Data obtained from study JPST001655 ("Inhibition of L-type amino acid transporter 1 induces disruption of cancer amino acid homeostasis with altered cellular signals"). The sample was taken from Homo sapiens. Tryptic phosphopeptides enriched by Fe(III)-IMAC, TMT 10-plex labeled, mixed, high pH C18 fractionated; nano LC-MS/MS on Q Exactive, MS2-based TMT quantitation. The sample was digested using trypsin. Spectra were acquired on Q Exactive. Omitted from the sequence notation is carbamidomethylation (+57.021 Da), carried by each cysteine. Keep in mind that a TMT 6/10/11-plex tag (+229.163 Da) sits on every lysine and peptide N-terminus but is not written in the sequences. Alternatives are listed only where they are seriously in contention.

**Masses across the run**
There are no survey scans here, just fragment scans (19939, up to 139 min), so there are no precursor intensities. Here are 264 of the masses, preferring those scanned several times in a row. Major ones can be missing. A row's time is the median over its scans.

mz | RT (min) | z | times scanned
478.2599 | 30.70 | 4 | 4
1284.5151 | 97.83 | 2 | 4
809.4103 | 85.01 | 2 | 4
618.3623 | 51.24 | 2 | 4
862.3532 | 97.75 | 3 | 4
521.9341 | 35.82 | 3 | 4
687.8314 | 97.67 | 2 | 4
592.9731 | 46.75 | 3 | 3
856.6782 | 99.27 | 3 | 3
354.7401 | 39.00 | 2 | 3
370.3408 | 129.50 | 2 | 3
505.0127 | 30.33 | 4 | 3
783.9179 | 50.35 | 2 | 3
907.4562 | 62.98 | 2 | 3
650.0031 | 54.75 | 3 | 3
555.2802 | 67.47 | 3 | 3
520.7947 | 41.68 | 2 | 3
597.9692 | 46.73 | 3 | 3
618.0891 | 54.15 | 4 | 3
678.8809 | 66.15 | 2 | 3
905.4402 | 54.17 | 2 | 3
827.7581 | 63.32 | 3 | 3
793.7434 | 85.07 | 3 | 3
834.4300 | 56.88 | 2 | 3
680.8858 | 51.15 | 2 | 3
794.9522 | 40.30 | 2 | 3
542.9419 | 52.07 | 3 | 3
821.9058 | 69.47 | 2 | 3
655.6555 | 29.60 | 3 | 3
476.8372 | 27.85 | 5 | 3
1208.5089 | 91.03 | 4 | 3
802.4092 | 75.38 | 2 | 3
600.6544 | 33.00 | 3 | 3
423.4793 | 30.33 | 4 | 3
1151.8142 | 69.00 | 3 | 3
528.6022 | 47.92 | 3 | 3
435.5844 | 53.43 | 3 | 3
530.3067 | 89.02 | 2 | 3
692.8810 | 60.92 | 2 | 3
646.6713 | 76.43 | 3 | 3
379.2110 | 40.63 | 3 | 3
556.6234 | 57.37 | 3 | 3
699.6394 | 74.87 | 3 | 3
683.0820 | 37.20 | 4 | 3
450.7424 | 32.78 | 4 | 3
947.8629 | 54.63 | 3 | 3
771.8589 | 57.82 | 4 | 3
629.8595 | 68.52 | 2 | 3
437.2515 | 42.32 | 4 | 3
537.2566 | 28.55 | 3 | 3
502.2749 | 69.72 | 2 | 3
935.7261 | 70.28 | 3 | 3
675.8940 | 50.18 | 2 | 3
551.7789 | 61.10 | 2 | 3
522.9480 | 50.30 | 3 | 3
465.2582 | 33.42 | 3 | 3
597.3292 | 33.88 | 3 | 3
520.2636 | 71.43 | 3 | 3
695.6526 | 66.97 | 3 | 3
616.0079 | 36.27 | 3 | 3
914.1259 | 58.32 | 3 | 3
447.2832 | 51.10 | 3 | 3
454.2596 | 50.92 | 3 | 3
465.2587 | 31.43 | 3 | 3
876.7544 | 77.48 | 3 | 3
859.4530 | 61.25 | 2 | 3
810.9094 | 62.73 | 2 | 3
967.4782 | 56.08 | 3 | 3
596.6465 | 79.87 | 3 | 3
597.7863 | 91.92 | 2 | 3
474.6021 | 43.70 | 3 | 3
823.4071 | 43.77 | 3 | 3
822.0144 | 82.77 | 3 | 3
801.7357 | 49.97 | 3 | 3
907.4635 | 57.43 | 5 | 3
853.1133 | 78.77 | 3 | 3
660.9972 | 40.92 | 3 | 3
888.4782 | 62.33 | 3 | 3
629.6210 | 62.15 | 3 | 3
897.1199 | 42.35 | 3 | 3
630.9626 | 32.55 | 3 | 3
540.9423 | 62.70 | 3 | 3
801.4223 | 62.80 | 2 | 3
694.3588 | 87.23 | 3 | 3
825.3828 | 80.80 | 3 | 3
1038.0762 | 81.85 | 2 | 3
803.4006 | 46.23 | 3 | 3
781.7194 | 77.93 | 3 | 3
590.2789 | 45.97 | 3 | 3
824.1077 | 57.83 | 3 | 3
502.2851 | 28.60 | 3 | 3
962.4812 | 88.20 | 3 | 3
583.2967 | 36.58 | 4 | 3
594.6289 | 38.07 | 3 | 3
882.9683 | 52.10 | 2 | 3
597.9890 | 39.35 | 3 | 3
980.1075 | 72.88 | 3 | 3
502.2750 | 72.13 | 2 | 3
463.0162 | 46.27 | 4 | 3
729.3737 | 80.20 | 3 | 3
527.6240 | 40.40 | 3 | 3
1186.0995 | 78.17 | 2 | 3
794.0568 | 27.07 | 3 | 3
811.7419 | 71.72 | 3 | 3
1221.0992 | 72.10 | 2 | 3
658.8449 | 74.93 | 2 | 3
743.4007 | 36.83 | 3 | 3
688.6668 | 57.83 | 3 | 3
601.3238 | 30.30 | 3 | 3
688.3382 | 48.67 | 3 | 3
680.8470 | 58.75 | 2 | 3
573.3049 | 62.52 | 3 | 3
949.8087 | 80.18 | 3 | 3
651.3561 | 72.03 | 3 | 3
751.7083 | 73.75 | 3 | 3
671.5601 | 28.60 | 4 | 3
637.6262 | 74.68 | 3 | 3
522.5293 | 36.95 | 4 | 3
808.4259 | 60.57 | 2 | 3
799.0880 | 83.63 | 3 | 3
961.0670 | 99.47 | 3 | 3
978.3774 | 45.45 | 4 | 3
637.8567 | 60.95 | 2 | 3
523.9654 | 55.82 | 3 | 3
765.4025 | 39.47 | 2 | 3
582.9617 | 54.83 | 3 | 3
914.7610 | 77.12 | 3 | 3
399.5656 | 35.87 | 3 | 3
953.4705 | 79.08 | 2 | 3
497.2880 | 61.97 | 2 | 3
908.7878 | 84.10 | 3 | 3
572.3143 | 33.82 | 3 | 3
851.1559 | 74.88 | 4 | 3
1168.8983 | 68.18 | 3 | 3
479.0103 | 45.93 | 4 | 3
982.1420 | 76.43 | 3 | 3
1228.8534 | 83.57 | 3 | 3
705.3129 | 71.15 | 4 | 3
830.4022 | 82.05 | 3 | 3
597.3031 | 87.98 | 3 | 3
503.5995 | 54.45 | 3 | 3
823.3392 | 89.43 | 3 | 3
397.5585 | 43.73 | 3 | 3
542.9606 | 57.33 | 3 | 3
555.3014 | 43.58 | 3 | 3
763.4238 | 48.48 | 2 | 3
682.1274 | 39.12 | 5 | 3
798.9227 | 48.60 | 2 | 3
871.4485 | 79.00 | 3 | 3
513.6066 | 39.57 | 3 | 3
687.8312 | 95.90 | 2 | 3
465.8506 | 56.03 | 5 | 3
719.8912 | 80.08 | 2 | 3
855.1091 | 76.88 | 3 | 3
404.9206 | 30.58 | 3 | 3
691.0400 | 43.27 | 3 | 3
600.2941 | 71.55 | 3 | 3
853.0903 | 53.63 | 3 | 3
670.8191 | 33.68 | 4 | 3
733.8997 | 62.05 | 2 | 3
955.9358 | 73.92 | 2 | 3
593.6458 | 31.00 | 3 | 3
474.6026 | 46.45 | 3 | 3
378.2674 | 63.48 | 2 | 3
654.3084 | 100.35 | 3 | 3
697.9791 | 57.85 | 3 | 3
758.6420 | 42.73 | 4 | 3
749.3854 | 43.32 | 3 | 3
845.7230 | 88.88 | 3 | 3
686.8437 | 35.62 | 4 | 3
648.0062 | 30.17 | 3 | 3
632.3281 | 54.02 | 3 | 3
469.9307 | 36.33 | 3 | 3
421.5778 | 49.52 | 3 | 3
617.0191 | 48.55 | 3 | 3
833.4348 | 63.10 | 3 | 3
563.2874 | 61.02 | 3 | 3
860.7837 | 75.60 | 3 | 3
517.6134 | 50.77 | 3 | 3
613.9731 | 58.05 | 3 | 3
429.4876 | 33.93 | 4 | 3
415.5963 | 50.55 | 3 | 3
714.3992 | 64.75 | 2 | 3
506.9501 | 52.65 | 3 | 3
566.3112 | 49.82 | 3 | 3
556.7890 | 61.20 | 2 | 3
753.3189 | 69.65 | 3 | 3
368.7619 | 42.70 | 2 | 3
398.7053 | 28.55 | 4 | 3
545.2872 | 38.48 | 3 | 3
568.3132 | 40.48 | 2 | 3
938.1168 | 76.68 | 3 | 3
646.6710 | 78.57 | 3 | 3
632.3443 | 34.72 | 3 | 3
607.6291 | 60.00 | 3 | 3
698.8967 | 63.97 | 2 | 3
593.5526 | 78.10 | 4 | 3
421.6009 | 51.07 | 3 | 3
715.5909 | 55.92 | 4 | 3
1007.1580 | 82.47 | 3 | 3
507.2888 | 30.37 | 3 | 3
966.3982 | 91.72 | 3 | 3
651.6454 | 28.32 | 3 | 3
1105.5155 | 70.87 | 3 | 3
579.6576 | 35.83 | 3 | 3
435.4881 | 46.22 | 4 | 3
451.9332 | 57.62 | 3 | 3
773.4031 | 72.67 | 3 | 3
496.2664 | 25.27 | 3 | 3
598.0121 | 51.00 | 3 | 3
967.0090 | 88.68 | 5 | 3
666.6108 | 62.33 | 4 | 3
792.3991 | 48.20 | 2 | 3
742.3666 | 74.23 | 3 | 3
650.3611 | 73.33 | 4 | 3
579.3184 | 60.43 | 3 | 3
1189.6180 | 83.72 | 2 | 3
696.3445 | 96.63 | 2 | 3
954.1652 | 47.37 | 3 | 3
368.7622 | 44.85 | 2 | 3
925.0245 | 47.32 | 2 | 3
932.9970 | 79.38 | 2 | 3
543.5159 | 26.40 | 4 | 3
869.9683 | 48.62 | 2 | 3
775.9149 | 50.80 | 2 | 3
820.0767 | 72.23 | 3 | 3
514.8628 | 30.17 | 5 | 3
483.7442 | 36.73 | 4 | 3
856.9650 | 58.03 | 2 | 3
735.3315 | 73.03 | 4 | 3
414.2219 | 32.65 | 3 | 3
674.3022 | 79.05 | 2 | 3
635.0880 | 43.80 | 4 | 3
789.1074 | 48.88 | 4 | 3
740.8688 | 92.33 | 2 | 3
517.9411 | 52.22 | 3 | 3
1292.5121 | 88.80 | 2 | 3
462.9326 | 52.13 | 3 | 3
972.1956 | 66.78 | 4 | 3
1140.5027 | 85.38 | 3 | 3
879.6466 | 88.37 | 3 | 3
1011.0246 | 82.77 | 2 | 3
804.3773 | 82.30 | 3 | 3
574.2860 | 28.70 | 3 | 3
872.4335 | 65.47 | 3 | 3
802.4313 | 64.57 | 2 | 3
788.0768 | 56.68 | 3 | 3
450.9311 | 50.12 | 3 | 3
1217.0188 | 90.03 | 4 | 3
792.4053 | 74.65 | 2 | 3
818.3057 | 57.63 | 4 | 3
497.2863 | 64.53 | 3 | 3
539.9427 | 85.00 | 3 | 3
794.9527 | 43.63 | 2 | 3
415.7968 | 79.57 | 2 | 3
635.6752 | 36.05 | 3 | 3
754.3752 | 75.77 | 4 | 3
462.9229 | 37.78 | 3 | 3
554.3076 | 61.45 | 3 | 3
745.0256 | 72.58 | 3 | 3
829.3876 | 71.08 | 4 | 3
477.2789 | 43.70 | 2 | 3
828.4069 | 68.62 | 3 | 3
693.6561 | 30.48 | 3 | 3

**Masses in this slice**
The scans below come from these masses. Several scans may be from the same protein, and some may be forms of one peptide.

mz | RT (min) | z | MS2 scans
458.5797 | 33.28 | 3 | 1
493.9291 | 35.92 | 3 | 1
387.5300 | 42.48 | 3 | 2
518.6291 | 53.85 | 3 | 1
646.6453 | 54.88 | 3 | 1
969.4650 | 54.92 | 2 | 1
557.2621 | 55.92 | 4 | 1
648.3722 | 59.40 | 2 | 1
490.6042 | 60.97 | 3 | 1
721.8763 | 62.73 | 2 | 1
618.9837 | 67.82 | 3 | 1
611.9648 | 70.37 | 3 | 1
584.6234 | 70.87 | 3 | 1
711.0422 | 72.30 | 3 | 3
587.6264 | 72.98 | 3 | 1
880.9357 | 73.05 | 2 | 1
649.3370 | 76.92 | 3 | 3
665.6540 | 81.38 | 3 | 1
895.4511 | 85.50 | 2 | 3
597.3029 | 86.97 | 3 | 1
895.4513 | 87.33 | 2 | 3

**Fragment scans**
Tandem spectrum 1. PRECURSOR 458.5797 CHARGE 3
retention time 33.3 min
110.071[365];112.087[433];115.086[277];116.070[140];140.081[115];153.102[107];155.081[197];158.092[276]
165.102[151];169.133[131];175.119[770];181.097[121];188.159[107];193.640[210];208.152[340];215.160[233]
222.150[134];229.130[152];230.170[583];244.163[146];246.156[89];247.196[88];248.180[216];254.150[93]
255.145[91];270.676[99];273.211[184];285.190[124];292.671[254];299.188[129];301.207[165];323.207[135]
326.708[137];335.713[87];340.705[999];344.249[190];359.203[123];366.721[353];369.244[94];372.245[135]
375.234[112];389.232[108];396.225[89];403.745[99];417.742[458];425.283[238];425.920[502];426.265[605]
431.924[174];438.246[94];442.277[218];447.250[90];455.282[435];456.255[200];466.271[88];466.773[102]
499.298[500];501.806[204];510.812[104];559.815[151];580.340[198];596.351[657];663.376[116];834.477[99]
Best candidate: RGPGT[Phospho]PGPVAR
Confidence: 99%
From: ADP-ribosylation factor-like protein 6-interacting protein 6 (ARL6IP6, Q8N6S5)
Marked peaks: 175.119 [y1]; 246.156 [y2]; 442.277 [y4]; 499.298 [y5]; 596.351 [y6]; 193.640 [b1^2]; 222.150 [b2^2]; 270.676 [b3^2]; 299.188 [b4^2]; 158.092 [y1-NH3]; 229.130 [y2-NH3]; 425.283 [b2-H2O]; 426.265 [b2-NH3]; 580.340 [b4-NH3]; 340.705 [b5-H3PO4^2]; 389.232 [b6-H3PO4^2]; 834.477 [b7-H3PO4]; 417.742 [b7-H3PO4^2]; 466.271 [b8-H3PO4^2]; 425.920 [prec-H3PO4^3]; 155.081 [int GP]; 254.150 [int GPV]; 112.087 [Imm-R-NH3]; 230.170 [intact tag]; 466.773 [b8-H3PO4^2 M+1]

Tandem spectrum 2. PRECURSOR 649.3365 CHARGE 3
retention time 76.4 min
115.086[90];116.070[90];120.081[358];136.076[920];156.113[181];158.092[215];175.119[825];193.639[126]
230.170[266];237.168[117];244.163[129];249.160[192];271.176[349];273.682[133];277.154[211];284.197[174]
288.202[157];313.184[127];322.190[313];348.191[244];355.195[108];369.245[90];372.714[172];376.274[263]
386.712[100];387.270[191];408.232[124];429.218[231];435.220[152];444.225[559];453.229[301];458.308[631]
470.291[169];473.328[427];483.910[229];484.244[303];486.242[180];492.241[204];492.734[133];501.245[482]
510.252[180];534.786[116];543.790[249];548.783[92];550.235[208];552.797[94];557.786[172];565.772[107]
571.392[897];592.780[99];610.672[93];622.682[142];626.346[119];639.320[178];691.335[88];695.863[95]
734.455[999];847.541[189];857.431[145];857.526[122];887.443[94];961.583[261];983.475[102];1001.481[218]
Best candidate: RTSS[Phospho]EDNLYLAVLR
Confidence: 70%
Other candidates: RTS[Phospho]SEDNLYLAVLR (25%)
Localization is not certain.
From: Isoform 4 of Plectin (PLEC, Q15149-4)
Marked peaks (best match): 175.119 [y1]; 288.202 [y2]; 387.270 [y3]; 458.308 [y4]; 571.392 [y5]; 734.455 [y6]; 847.541 [y7]; 961.583 [y8]; 193.639 [b1^2]; 244.163 [b2^2]; 550.235 [b7^2]; 158.092 [y1-NH3]; 271.176 [y2-NH3]; 470.291 [b2-NH3]; 322.190 [b4-H3PO4^2]; 386.712 [b5-H3PO4^2]; 887.443 [b6-H3PO4]; 444.225 [b6-H3PO4^2]; 1001.481 [b7-H3PO4]; 501.245 [b7-H3PO4^2]; 557.786 [b8-H3PO4^2]; 639.320 [b9-H3PO4^2]; 695.863 [b10-H3PO4^2]; 249.160 [int LY-CO]; 277.154 [int LY]; 284.197 [int LAV]; 348.191 [int YLA]; 136.076 [Imm-Y]; 230.170 [intact tag]

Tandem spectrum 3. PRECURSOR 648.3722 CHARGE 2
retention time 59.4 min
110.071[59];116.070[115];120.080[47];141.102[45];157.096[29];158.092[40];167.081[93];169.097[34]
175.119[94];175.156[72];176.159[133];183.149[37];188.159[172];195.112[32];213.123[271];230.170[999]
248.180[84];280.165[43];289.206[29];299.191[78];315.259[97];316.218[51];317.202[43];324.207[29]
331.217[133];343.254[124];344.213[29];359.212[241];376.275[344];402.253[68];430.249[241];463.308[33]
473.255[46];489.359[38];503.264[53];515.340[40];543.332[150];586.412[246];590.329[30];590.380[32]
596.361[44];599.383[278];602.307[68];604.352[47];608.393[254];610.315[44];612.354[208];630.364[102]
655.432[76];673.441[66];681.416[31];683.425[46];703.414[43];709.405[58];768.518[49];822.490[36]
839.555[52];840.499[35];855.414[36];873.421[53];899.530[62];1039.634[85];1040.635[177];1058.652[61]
Best candidate: EAIS[Phospho]PLK
Confidence: 60%
Other candidates: EALS[Phospho]PIK (30%)
Mass alone cannot separate the I and L versions.
From: Actin-like protein 6A (ACTL6A, O96019) (or a close relative)
Marked peaks (best match): 376.275 [y1]; 489.359 [y2]; 586.412 [y3]; 359.212 [b1]; 430.249 [b2]; 543.332 [b3]; 655.432 [y4-H3PO4]; 768.518 [y5-H3PO4]; 839.555 [y6-H3PO4]; 612.354 [b4-H3PO4]; 709.405 [b5-H3PO4]; 822.490 [b6-H3PO4]; 331.217 [a1]; 402.253 [a2]; 515.340 [a3]; 599.383 [prec-H3PO4^2]; 230.170 [intact tag]

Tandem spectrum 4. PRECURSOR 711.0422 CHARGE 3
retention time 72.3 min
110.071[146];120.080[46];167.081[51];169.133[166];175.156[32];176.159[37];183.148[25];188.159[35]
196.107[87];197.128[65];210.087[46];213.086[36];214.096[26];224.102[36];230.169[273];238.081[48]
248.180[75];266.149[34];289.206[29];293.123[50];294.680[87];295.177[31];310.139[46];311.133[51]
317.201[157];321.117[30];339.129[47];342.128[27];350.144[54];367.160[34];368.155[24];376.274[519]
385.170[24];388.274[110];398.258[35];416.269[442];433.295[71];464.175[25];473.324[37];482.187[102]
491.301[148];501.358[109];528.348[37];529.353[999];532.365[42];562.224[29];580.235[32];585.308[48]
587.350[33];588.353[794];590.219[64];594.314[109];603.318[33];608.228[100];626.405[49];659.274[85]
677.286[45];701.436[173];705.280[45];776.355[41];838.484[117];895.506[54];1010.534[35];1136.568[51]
Best candidate: SVLPPDGN[Deamidated]GS[Phospho]PVLPDK
Confidence: 90%
From: ADP-ribosylation factor-like protein 6-interacting protein 6 (ARL6IP6, Q8N6S5)
Marked peaks: 376.274 [y1]; 491.301 [y2]; 588.353 [y3]; 294.680 [y3^2]; 701.436 [y4]; 317.201 [b1]; 416.269 [b2]; 529.353 [b3]; 626.405 [b4]; 838.484 [b6]; 895.506 [b7]; 1010.534 [b8]; 398.258 [b2-H2O]; 1136.568 [b10-H3PO4]; 289.206 [a1]; 388.274 [a2]; 501.358 [a3]; 169.133 [int PV-CO]; 197.128 [int PV]; 213.086 [int PD]; 310.139 [int PPD]; 367.160 [int PPDG]; 482.187 [int PPDGN[Deamidated]]; 230.169 [intact tag]

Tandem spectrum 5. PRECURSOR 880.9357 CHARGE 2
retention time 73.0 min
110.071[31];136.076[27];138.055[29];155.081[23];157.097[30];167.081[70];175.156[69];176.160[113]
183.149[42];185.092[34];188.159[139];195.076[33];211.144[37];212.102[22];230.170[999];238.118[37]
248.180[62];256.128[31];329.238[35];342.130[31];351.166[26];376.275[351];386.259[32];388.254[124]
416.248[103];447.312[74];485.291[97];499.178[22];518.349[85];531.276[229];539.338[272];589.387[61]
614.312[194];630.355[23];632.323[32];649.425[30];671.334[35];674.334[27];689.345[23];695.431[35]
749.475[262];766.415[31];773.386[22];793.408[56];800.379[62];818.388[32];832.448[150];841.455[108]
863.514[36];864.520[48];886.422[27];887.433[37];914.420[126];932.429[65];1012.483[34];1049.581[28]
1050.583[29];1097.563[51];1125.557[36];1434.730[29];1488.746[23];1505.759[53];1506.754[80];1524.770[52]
Best candidate: WDT[Phospho]GENPIYK
Confidence: 99%
From: Integrin beta-1 (ITGB1, P05556)
Marked peaks: 376.275 [y1]; 539.338 [y2]; 749.475 [y4]; 863.514 [y5]; 1049.581 [y7]; 416.248 [b1]; 531.276 [b2]; 614.312 [b3-H3PO4]; 671.334 [b4-H3PO4]; 800.379 [b5-H3PO4]; 914.420 [b6-H3PO4]; 388.254 [a1]; 136.076 [Imm-Y]; 230.170 [intact tag]; 1050.583 [y7 M+1]

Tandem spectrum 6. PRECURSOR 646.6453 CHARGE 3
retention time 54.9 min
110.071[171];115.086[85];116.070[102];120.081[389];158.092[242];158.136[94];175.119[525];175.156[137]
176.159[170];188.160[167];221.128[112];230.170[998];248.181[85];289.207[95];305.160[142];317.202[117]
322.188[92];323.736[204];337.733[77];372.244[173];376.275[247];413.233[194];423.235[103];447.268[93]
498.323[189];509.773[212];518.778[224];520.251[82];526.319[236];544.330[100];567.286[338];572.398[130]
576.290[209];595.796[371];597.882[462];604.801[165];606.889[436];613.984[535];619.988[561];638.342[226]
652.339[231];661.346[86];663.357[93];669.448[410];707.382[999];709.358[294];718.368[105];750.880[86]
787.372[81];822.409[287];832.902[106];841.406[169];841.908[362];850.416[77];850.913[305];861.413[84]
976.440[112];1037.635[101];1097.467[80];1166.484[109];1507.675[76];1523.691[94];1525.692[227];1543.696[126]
Best candidate: SKS[Phospho]CDDGLNTFR
Confidence: 99%
From: Rho GTPase-activating protein 23 (ARHGAP23, Q9P227)
Marked peaks: 175.119 [y1]; 322.188 [y2]; 423.235 [y3]; 707.382 [y6]; 822.409 [y7]; 1097.467 [y9]; 317.202 [b1]; 337.733 [b2^2]; 158.092 [y1-NH3]; 305.160 [y2-NH3]; 520.251 [y4-NH3]; 1166.484 [y10-H3PO4]; 372.244 [b3-H3PO4^2]; 509.773 [b5-H3PO4^2]; 567.286 [b6-H3PO4^2]; 595.796 [b7-H3PO4^2]; 652.339 [b8-H3PO4^2]; 709.358 [b9-H3PO4^2]; 289.207 [a1]; 613.984 [prec-H3PO4^3]; 120.081 [Imm-F]; 230.170 [intact tag]

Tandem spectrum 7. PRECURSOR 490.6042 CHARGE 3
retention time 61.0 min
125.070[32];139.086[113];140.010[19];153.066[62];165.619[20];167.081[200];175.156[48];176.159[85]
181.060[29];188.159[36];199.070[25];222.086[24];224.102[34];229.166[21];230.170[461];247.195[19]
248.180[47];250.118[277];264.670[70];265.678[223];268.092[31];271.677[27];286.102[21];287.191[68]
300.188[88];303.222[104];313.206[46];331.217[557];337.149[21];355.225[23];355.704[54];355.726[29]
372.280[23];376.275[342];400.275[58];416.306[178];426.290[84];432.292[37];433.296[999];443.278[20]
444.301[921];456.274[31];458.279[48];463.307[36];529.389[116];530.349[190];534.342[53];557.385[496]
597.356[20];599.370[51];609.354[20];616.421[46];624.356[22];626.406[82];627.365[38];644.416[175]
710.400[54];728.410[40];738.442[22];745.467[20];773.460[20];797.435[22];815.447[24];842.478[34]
Best candidate: TLLSES[Phospho]PGK
Confidence: 99%
From: Endoribonuclease Dicer (DICER1, Q9UPY3)
Marked peaks: 376.275 [y1]; 433.296 [y2]; 530.349 [y3]; 265.678 [y3^2]; 331.217 [b1]; 444.301 [b2]; 557.385 [b3]; 644.416 [b4]; 773.460 [b5]; 599.370 [y4-H3PO4]; 300.188 [y4-H3PO4^2]; 728.410 [y5-H3PO4]; 815.447 [y6-H3PO4]; 426.290 [b2-H2O]; 626.406 [b4-H2O]; 842.478 [b6-H3PO4]; 303.222 [a1]; 416.306 [a2]; 529.389 [a3]; 616.421 [a4]; 745.467 [a5]; 230.170 [intact tag]

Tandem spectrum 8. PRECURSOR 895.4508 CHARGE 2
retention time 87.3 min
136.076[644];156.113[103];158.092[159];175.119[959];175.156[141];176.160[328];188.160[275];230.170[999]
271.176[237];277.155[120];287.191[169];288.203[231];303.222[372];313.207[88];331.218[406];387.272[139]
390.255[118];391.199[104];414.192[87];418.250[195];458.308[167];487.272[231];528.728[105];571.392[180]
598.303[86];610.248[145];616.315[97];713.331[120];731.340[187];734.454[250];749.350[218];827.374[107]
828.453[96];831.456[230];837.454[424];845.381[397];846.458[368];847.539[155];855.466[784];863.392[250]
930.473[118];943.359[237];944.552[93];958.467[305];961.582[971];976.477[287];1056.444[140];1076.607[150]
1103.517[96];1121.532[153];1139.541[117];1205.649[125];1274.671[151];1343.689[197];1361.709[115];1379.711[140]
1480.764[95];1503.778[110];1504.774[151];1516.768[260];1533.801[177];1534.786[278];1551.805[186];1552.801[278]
Best candidate: TSS[Phospho]EDNLYLAVLR
Confidence: 99%
From: Isoform 4 of Plectin (PLEC, Q15149-4)
Marked peaks: 175.119 [y1]; 288.203 [y2]; 387.272 [y3]; 458.308 [y4]; 571.392 [y5]; 734.454 [y6]; 847.539 [y7]; 961.582 [y8]; 1076.607 [y9]; 1205.649 [y10]; 331.218 [b1]; 418.250 [b2]; 943.359 [b6]; 1056.444 [b7]; 158.092 [y1-NH3]; 271.176 [y2-NH3]; 944.552 [y8-NH3]; 1274.671 [y11-H3PO4]; 1361.709 [y12-H3PO4]; 487.272 [b3-H3PO4]; 616.315 [b4-H3PO4]; 731.340 [b5-H3PO4]; 845.381 [b6-H3PO4]; 958.467 [b7-H3PO4]; 1121.532 [b8-H3PO4]; 303.222 [a1]; 390.255 [a2]; 846.458 [prec-H3PO4^2]; 277.155 [int LY]; 391.199 [int NLY]; 136.076 [Imm-Y]; 230.170 [intact tag]

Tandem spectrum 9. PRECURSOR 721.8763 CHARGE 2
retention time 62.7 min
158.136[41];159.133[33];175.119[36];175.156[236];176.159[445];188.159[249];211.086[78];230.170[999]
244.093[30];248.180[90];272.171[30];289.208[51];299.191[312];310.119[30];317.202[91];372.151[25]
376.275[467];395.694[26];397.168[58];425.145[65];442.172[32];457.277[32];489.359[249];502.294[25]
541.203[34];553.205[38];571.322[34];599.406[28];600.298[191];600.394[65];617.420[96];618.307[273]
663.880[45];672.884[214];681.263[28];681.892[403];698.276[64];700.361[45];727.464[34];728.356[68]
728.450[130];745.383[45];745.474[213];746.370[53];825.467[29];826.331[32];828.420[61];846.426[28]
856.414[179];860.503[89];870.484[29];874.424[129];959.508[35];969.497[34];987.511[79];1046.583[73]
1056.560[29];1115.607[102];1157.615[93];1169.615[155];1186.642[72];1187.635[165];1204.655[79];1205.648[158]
Best candidate: S[Phospho]WDQQIK
Confidence: 99%
From: Histone RNA hairpin-binding protein (SLBP, Q14493)
Marked peaks: 376.275 [y1]; 489.359 [y2]; 617.420 [y3]; 745.474 [y4]; 860.503 [y5]; 1046.583 [y6]; 397.168 [b1]; 698.276 [b3]; 826.331 [b4]; 599.406 [y3-H2O]; 600.394 [y3-NH3]; 727.464 [y4-H2O]; 728.450 [y4-NH3]; 600.298 [b3-H3PO4]; 728.356 [b4-H3PO4]; 856.414 [b5-H3PO4]; 969.497 [b6-H3PO4]; 672.884 [prec-H3PO4^2]; 372.151 [int DQQ]; 230.170 [intact tag]

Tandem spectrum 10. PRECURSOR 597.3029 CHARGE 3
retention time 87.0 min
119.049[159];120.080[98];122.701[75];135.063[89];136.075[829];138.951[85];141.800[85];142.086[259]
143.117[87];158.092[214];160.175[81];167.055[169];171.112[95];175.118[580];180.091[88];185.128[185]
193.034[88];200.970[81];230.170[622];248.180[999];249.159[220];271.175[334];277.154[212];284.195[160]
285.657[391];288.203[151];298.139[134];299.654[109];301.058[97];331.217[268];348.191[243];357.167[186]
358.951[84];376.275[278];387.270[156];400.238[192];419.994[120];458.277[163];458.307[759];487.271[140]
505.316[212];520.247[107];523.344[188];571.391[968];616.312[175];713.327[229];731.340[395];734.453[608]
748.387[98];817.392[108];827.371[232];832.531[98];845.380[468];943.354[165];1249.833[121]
Same neutral mass as scan 8, at another charge and at about the same time. A modification may sit on another residue here, which would move the fragments between the two sites. Recurring here: scan 8's b1, b6, y1, y2, y3, y4, y5 and y6.
Best candidate: TS[Phospho]SEDNLYLAVLR
Confidence: 70%
Other candidates: TSS[Phospho]EDNLYLAVLR (25%)
Localization is not certain.
From: Isoform 4 of Plectin (PLEC, Q15149-4)
Marked peaks (best match): 175.118 [y1]; 288.203 [y2]; 387.270 [y3]; 458.307 [y4]; 571.391 [y5]; 734.453 [y6]; 331.217 [b1]; 943.354 [b6]; 158.092 [y1-NH3]; 271.175 [y2-NH3]; 400.238 [b2-H3PO4]; 487.271 [b3-H3PO4]; 616.312 [b4-H3PO4]; 731.340 [b5-H3PO4]; 845.380 [b6-H3PO4]; 143.117 [int AV-CO]; 171.112 [int AV]; 185.128 [int LA]; 249.159 [int LY-CO]; 277.154 [int LY]; 284.195 [int LAV]; 348.191 [int YLA]; 136.075 [Imm-Y]; 230.170 [intact tag]

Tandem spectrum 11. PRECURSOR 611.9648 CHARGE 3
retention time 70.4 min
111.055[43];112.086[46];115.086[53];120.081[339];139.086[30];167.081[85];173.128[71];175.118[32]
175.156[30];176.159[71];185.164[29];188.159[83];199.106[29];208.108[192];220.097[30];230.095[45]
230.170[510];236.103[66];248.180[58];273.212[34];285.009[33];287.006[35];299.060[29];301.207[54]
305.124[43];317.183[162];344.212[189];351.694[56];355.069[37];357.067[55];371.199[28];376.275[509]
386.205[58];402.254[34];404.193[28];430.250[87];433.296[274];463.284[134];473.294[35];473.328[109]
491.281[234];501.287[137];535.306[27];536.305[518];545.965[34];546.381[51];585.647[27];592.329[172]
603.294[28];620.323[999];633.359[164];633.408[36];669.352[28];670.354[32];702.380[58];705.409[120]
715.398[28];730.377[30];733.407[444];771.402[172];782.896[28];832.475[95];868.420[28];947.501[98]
Best candidate: NFELVDSS[Phospho]PCK
Confidence: 95%
From: Serine/threonine-protein kinase greatwall (MASTL, Q96GX5)
Marked peaks: 376.275 [y1]; 536.305 [y2]; 633.359 [y3]; 317.183 [y3^2]; 344.212 [b1]; 491.281 [b2]; 620.323 [b3]; 733.407 [b4]; 832.475 [b5]; 947.501 [b6]; 702.380 [y4-H3PO4]; 351.694 [y4-H3PO4^2]; 603.294 [b3-NH3]; 715.398 [b4-H2O]; 463.284 [a2]; 592.329 [a3]; 705.409 [a4]; 120.081 [Imm-F]; 230.170 [intact tag]

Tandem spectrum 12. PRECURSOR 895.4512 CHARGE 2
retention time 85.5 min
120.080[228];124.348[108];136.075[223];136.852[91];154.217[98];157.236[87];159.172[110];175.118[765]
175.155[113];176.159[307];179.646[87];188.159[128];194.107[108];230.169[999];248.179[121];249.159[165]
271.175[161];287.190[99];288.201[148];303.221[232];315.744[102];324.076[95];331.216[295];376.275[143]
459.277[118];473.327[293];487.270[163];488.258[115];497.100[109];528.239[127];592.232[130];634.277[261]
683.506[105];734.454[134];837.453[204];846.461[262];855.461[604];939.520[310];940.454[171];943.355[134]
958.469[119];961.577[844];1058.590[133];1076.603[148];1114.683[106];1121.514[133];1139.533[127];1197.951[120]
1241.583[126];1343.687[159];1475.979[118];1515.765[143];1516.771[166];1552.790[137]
Same precursor as scan 8, but 2 min earlier. Recurring here: scan 8's b1, b6, y1, y2, y6, y8 and y9.
Best candidate: TSS[Phospho]EDNLYLAVLR
Confidence: 65%
Other candidates: TS[Phospho]SEDNLYLAVLR (35%)
Localization is not certain.
From: Isoform 4 of Plectin (PLEC, Q15149-4)
Marked peaks (best match): 175.118 [y1]; 288.201 [y2]; 734.454 [y6]; 961.577 [y8]; 1076.603 [y9]; 331.216 [b1]; 943.355 [b6]; 271.175 [y2-NH3]; 1058.590 [y9-H2O]; 487.270 [b3-H3PO4]; 958.469 [b7-H3PO4]; 1121.514 [b8-H3PO4]; 303.221 [a1]; 846.461 [prec-H3PO4^2]; 136.075 [Imm-Y]; 230.169 [intact tag]

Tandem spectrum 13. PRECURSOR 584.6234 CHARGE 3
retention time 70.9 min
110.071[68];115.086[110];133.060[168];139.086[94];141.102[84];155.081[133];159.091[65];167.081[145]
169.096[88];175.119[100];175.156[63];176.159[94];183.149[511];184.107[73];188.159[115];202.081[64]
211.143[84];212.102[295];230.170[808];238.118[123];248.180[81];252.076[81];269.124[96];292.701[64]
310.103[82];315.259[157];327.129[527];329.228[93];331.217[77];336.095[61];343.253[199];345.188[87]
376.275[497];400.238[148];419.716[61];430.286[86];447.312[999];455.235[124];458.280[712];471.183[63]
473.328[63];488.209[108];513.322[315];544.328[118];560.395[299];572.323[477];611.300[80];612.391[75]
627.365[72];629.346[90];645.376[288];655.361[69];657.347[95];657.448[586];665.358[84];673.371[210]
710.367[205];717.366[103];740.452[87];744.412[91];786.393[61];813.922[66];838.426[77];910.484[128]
Best candidate: TS[Phospho]IVQAAAGGVPGGGSN
Confidence: 90%
From: PDZ and LIM domain protein 7 (PDLIM7, Q9NR12)
Marked peaks: 133.060 [y1]; 488.209 [y6]; 331.217 [b1]; 611.300 [b3]; 710.367 [b4]; 838.426 [b5]; 202.081 [y2-H2O]; 471.183 [y6-NH3]; 400.238 [b2-H3PO4]; 513.322 [b3-H3PO4]; 612.391 [b4-H3PO4]; 740.452 [b5-H3PO4]; 230.170 [intact tag]

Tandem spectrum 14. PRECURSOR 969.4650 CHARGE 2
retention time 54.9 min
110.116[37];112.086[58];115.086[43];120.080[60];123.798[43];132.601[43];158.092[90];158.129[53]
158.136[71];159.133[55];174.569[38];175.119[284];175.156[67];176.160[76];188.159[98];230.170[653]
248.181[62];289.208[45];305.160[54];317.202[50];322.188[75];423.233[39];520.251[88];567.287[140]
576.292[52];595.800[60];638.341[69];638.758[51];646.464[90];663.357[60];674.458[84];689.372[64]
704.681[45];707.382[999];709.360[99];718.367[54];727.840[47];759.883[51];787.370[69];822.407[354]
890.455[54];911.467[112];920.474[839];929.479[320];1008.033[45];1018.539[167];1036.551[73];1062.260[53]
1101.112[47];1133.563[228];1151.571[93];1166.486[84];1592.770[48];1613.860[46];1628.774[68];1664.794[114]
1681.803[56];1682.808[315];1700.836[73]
Same neutral mass as scan 6, at another charge and at about the same time. The peaks in common include scan 6's b1, y1, y2, y3, y6 and y7.
Best candidate: SKS[Phospho]CDDGLNTFR
Confidence: 99%
From: Rho GTPase-activating protein 23 (ARHGAP23, Q9P227)
Marked peaks: 175.119 [y1]; 322.188 [y2]; 423.233 [y3]; 707.382 [y6]; 822.407 [y7]; 317.202 [b1]; 674.458 [b2]; 158.092 [y1-NH3]; 305.160 [y2-NH3]; 520.251 [y4-NH3]; 689.372 [y6-H2O]; 1166.486 [y10-H3PO4]; 1018.539 [b5-H3PO4]; 1133.563 [b6-H3PO4]; 567.287 [b6-H3PO4^2]; 595.800 [b7-H3PO4^2]; 709.360 [b9-H3PO4^2]; 759.883 [b10-H3PO4^2]; 289.208 [a1]; 646.464 [a2]; 920.474 [prec-H3PO4^2]; 112.086 [Imm-R-NH3]; 120.080 [Imm-F]; 230.170 [intact tag]

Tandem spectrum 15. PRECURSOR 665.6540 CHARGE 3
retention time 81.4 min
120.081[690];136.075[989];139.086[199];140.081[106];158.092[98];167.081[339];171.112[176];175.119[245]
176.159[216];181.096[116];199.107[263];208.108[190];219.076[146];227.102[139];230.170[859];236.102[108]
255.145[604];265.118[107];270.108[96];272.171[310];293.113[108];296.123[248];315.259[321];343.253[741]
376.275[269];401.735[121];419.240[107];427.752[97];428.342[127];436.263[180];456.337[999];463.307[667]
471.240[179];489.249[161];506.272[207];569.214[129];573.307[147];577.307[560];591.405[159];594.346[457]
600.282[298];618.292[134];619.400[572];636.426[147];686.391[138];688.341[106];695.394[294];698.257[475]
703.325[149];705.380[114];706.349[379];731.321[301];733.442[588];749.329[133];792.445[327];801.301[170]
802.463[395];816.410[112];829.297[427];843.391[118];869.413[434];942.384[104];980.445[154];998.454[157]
Best candidate: LLYNS[Phospho]PEYEASFPR
Confidence: 99%
From: Treslin (TICRR, Q7Z2Z1)
Marked peaks: 175.119 [y1]; 272.171 [y2]; 419.240 [y3]; 506.272 [y4]; 577.307 [y5]; 706.349 [y6]; 869.413 [y7]; 998.454 [y8]; 343.253 [b1]; 456.337 [b2]; 619.400 [b3]; 733.442 [b4]; 158.092 [y1-NH3]; 255.145 [y2-NH3]; 489.249 [y4-NH3]; 688.341 [y6-H2O]; 980.445 [y8-H2O]; 802.463 [b5-H3PO4]; 315.259 [a1]; 428.342 [a2]; 591.405 [a3]; 199.107 [int PE-CO]; 227.102 [int PE]; 265.118 [int EY-CO]; 293.113 [int EY]; 120.081 [Imm-F]; 136.075 [Imm-Y]; 230.170 [intact tag]

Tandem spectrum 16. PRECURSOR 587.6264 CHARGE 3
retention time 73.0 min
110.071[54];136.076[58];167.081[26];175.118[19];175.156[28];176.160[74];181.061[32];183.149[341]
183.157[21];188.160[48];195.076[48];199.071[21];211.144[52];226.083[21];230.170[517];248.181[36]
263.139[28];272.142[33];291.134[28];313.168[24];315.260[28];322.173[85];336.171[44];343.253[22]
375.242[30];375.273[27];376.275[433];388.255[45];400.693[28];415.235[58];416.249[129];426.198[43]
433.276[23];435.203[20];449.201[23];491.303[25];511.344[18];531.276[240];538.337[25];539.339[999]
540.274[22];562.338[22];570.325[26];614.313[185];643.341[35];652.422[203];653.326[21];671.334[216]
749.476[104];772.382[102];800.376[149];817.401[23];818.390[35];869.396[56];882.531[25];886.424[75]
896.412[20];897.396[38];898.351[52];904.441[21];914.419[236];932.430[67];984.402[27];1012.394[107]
The same neutral mass as scan 5, at another charge and at about the same time. The peaks in common include scan 5's b1, b2, y1, y2 and y4.
Best candidate: WDT[Phospho]GENPIYK
Confidence: 99%
From: Integrin beta-1 (ITGB1, P05556)
Marked peaks: 376.275 [y1]; 539.339 [y2]; 652.422 [y3]; 749.476 [y4]; 375.242 [y4^2]; 416.249 [b1]; 531.276 [b2]; 898.351 [b5]; 1012.394 [b6]; 614.313 [b3-H3PO4]; 671.334 [b4-H3PO4]; 800.376 [b5-H3PO4]; 914.419 [b6-H3PO4]; 388.255 [a1]; 984.402 [a6]; 183.149 [int PI-CO]; 211.144 [int PI]; 136.076 [Imm-Y]; 230.170 [intact tag]

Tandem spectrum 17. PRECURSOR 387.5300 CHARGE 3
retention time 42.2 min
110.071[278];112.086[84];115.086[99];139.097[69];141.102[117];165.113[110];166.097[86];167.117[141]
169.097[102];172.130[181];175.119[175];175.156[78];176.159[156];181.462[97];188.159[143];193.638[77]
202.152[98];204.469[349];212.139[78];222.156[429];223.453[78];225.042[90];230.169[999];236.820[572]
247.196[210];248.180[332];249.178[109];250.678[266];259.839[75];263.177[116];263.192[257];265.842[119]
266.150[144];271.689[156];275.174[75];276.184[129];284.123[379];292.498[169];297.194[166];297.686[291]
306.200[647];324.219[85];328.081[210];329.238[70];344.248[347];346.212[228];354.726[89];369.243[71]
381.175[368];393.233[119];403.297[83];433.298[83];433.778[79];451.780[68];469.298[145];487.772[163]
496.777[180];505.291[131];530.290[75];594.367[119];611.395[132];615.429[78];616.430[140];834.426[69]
Best candidate: no confident match

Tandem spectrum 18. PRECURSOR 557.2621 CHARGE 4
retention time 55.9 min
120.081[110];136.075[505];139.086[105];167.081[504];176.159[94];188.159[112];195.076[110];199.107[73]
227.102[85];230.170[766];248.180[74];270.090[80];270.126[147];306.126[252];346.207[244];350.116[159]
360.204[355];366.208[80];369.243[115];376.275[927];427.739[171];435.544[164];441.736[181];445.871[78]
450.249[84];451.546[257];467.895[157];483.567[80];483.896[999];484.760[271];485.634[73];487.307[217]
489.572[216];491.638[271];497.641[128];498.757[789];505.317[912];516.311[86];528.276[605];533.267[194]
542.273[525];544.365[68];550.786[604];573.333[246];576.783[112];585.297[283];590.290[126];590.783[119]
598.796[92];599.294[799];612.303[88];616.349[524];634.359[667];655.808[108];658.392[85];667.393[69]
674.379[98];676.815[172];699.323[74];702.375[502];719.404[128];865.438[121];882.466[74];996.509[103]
Best candidate: RFGEYNSNMS[Phospho]PEEK
Confidence: 70%
Other candidates: RFGEYNS[Phospho]NMSPEEK (25%)
Localization is not certain.
From: Nucleolar protein 14 (NOP14, P78316)
Marked peaks (best match): 376.275 [y1]; 505.317 [y2]; 634.359 [y3]; 366.208 [y4^2]; 719.404 [b4]; 360.204 [b4^2]; 882.466 [b5]; 441.736 [b5^2]; 996.509 [b6]; 498.757 [b6^2]; 542.273 [b7^2]; 599.294 [b8^2]; 487.307 [y2-H2O]; 616.349 [y3-H2O]; 516.311 [b2-NH3]; 573.333 [b3-NH3]; 702.375 [b4-NH3]; 865.438 [b5-NH3]; 533.267 [b7-H2O^2]; 590.290 [b8-H2O^2]; 590.783 [b8-NH3^2]; 655.808 [b9-H2O^2]; 699.323 [b10-H3PO4^2]; 199.107 [int PE-CO]; 227.102 [int PE]; 120.081 [Imm-F]; 136.075 [Imm-Y]; 230.170 [intact tag]

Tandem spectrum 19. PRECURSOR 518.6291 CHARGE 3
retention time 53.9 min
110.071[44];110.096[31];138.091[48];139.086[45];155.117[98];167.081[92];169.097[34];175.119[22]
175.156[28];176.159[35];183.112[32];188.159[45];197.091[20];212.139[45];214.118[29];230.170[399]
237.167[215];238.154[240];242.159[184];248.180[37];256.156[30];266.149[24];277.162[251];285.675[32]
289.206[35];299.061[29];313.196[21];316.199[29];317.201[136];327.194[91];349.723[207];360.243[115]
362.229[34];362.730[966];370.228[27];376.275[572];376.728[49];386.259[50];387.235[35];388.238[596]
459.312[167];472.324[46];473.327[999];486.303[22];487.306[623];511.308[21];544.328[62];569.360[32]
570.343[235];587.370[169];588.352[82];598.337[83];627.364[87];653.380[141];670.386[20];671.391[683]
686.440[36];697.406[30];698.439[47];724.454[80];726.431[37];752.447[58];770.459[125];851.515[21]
Best candidate: SAVT[Phospho]TVVNPK
Confidence: 70%
Other candidates: SAVTT[Phospho]VVNPK (30%)
Localization is not certain.
From: Integrin beta-1 (ITGB1, P05556)
Marked peaks (best match): 376.275 [y1]; 473.327 [y2]; 237.167 [y2^2]; 587.370 [y3]; 686.440 [y4]; 317.201 [b1]; 388.238 [b2]; 487.306 [b3]; 569.360 [y3-H2O]; 285.675 [y3-NH3^2]; 370.228 [b2-H2O]; 570.343 [b4-H3PO4]; 671.391 [b5-H3PO4]; 770.459 [b6-H3PO4]; 289.206 [a1]; 360.243 [a2]; 459.312 [a3]; 214.118 [int VN]; 230.170 [intact tag]

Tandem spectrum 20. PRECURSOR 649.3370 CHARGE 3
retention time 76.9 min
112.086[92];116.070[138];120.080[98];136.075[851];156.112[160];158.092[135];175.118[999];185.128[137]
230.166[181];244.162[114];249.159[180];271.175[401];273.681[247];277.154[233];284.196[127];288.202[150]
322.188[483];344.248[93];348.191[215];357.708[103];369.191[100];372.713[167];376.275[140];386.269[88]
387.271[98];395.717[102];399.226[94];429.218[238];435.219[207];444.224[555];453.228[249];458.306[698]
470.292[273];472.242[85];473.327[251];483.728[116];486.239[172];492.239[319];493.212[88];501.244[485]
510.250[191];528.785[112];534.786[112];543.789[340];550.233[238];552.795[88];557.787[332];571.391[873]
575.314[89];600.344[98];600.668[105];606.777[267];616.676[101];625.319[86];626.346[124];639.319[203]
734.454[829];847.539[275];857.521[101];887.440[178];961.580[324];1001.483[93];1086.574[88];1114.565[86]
Against scan 8, the neutral mass is about 156.10 Da heavier. The peaks in common include scan 8's y1, y2, y3, y4, y5, y6, y7 and y8.
Best candidate: RTSS[Phospho]EDNLYLAVLR
Confidence: 80%
Other candidates: RTS[Phospho]SEDNLYLAVLR (20%)
Localization is not certain.
From: Isoform 4 of Plectin (PLEC, Q15149-4)
Marked peaks (best match): 175.118 [y1]; 288.202 [y2]; 387.271 [y3]; 458.306 [y4]; 571.391 [y5]; 734.454 [y6]; 847.539 [y7]; 961.580 [y8]; 386.269 [b1]; 244.162 [b2^2]; 493.212 [b6^2]; 550.233 [b7^2]; 606.777 [b8^2]; 158.092 [y1-NH3]; 271.175 [y2-NH3]; 470.292 [b2-NH3]; 322.188 [b4-H3PO4^2]; 887.440 [b6-H3PO4]; 444.224 [b6-H3PO4^2]; 1001.483 [b7-H3PO4]; 501.244 [b7-H3PO4^2]; 1114.565 [b8-H3PO4]; 557.787 [b8-H3PO4^2]; 639.319 [b9-H3PO4^2]; 616.676 [prec-H3PO4^3]; 185.128 [int LA]; 249.159 [int LY-CO]; 277.154 [int LY]; 284.196 [int LAV]; 348.191 [int YLA]; 112.086 [Imm-R-NH3]; 136.075 [Imm-Y]

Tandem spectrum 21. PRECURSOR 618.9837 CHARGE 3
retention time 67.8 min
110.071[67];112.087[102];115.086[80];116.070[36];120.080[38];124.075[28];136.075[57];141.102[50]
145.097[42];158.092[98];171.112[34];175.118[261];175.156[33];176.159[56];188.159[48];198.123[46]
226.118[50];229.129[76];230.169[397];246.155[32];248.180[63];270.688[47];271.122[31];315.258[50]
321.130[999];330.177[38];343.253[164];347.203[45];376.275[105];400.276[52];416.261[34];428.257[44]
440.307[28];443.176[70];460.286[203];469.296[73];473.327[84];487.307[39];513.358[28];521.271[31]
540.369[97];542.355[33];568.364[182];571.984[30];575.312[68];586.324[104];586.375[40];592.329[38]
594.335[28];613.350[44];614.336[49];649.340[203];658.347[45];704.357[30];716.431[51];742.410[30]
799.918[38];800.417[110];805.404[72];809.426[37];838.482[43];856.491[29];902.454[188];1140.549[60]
Best candidate: LGS[Phospho]VMRPTEDITAR
Confidence: 98%
From: Ubiquitin carboxyl-terminal hydrolase 35 (USP35, Q9P2H5)
Marked peaks: 175.118 [y1]; 246.155 [y2]; 347.203 [y3]; 460.286 [y4]; 575.312 [y5]; 704.357 [y6]; 805.404 [y7]; 902.454 [y8]; 343.253 [b1]; 400.276 [b2]; 158.092 [y1-NH3]; 229.129 [y2-NH3]; 330.177 [y3-NH3]; 521.271 [y9-NH3^2]; 469.296 [b3-H3PO4]; 568.364 [b4-H3PO4]; 428.257 [b6-H3PO4^2]; 649.340 [b10-H3PO4^2]; 315.258 [a1]; 586.324 [prec-H3PO4^3]; 443.176 [int PTED]; 112.087 [Imm-R-NH3]; 230.169 [intact tag]

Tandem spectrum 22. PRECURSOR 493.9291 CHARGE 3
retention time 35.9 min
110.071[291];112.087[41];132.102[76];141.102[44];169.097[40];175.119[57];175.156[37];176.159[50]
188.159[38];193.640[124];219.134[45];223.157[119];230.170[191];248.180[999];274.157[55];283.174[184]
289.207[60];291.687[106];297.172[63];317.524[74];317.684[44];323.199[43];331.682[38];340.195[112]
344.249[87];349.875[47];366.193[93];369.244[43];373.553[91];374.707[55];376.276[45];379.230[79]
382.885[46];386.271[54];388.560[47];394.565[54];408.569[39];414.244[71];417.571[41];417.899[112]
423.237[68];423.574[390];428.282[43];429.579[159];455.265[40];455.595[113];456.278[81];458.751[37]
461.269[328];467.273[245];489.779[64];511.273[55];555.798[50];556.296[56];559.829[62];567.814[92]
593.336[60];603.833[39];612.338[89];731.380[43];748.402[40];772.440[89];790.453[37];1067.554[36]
Best candidate: unknown

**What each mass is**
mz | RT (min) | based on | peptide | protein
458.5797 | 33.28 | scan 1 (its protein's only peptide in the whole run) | RGPGT[Phospho]PGPVAR | ARL6IP6 (rests on one peptide)
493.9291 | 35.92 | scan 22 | unknown | -
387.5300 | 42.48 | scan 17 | unknown | -
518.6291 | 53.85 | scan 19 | SAVT[Phospho]TVVNPK (site uncertain) | ITGB1
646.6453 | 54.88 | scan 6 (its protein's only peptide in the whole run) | SKS[Phospho]CDDGLNTFR | ARHGAP23 (rests on one peptide)
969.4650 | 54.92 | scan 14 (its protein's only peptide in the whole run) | SKS[Phospho]CDDGLNTFR | ARHGAP23 (rests on one peptide)
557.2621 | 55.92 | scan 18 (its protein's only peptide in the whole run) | RFGEYNSNMS[Phospho]PEEK (site uncertain) | NOP14 (rests on one peptide)
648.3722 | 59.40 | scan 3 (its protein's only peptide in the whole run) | EAIS[Phospho]PLK (I or L uncertain) | ACTL6A (or a close relative) (rests on one peptide)
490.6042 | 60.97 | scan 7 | TLLSES[Phospho]PGK | DICER1
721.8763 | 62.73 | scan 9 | S[Phospho]WDQQIK | SLBP
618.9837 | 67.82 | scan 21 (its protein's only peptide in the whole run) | LGS[Phospho]VMRPTEDITAR | USP35 (rests on one peptide)
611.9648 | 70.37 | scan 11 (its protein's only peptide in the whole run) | NFELVDSS[Phospho]PCK | MASTL (rests on one peptide)
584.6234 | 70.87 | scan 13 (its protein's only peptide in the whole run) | TS[Phospho]IVQAAAGGVPGGGSN | PDLIM7 (rests on one peptide)
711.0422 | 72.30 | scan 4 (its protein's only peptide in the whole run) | SVLPPDGN[Deamidated]GS[Phospho]PVLPDK | ARL6IP6 (rests on one peptide)
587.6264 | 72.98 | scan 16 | WDT[Phospho]GENPIYK | ITGB1
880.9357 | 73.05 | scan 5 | WDT[Phospho]GENPIYK | ITGB1
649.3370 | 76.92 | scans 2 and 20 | RTSS[Phospho]EDNLYLAVLR (site uncertain) | PLEC
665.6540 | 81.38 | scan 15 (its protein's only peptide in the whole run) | LLYNS[Phospho]PEYEASFPR | TICRR (rests on one peptide)
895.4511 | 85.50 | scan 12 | TSS[Phospho]EDNLYLAVLR (site uncertain) | PLEC
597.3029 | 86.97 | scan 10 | TS[Phospho]SEDNLYLAVLR (site uncertain) | PLEC
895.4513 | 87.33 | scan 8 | TSS[Phospho]EDNLYLAVLR | PLEC

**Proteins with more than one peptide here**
- Scans 1 and 4: 2 peptides of ADP-ribosylation factor-like protein 6-interacting protein 6 (ARL6IP6, Q8N6S5). These scans cover residues 15-25 and 71-86 of its 226 residues.
- Scans 2, 8, 10, 12 and 20: 2 peptides of Isoform 4 of Plectin (PLEC, Q15149-4). These scans cover residues 18-31 of its 4547 residues.
- Scans 5, 16 and 19: 2 peptides of Integrin beta-1 (ITGB1, P05556). These scans cover residues 775-794 of its 798 residues.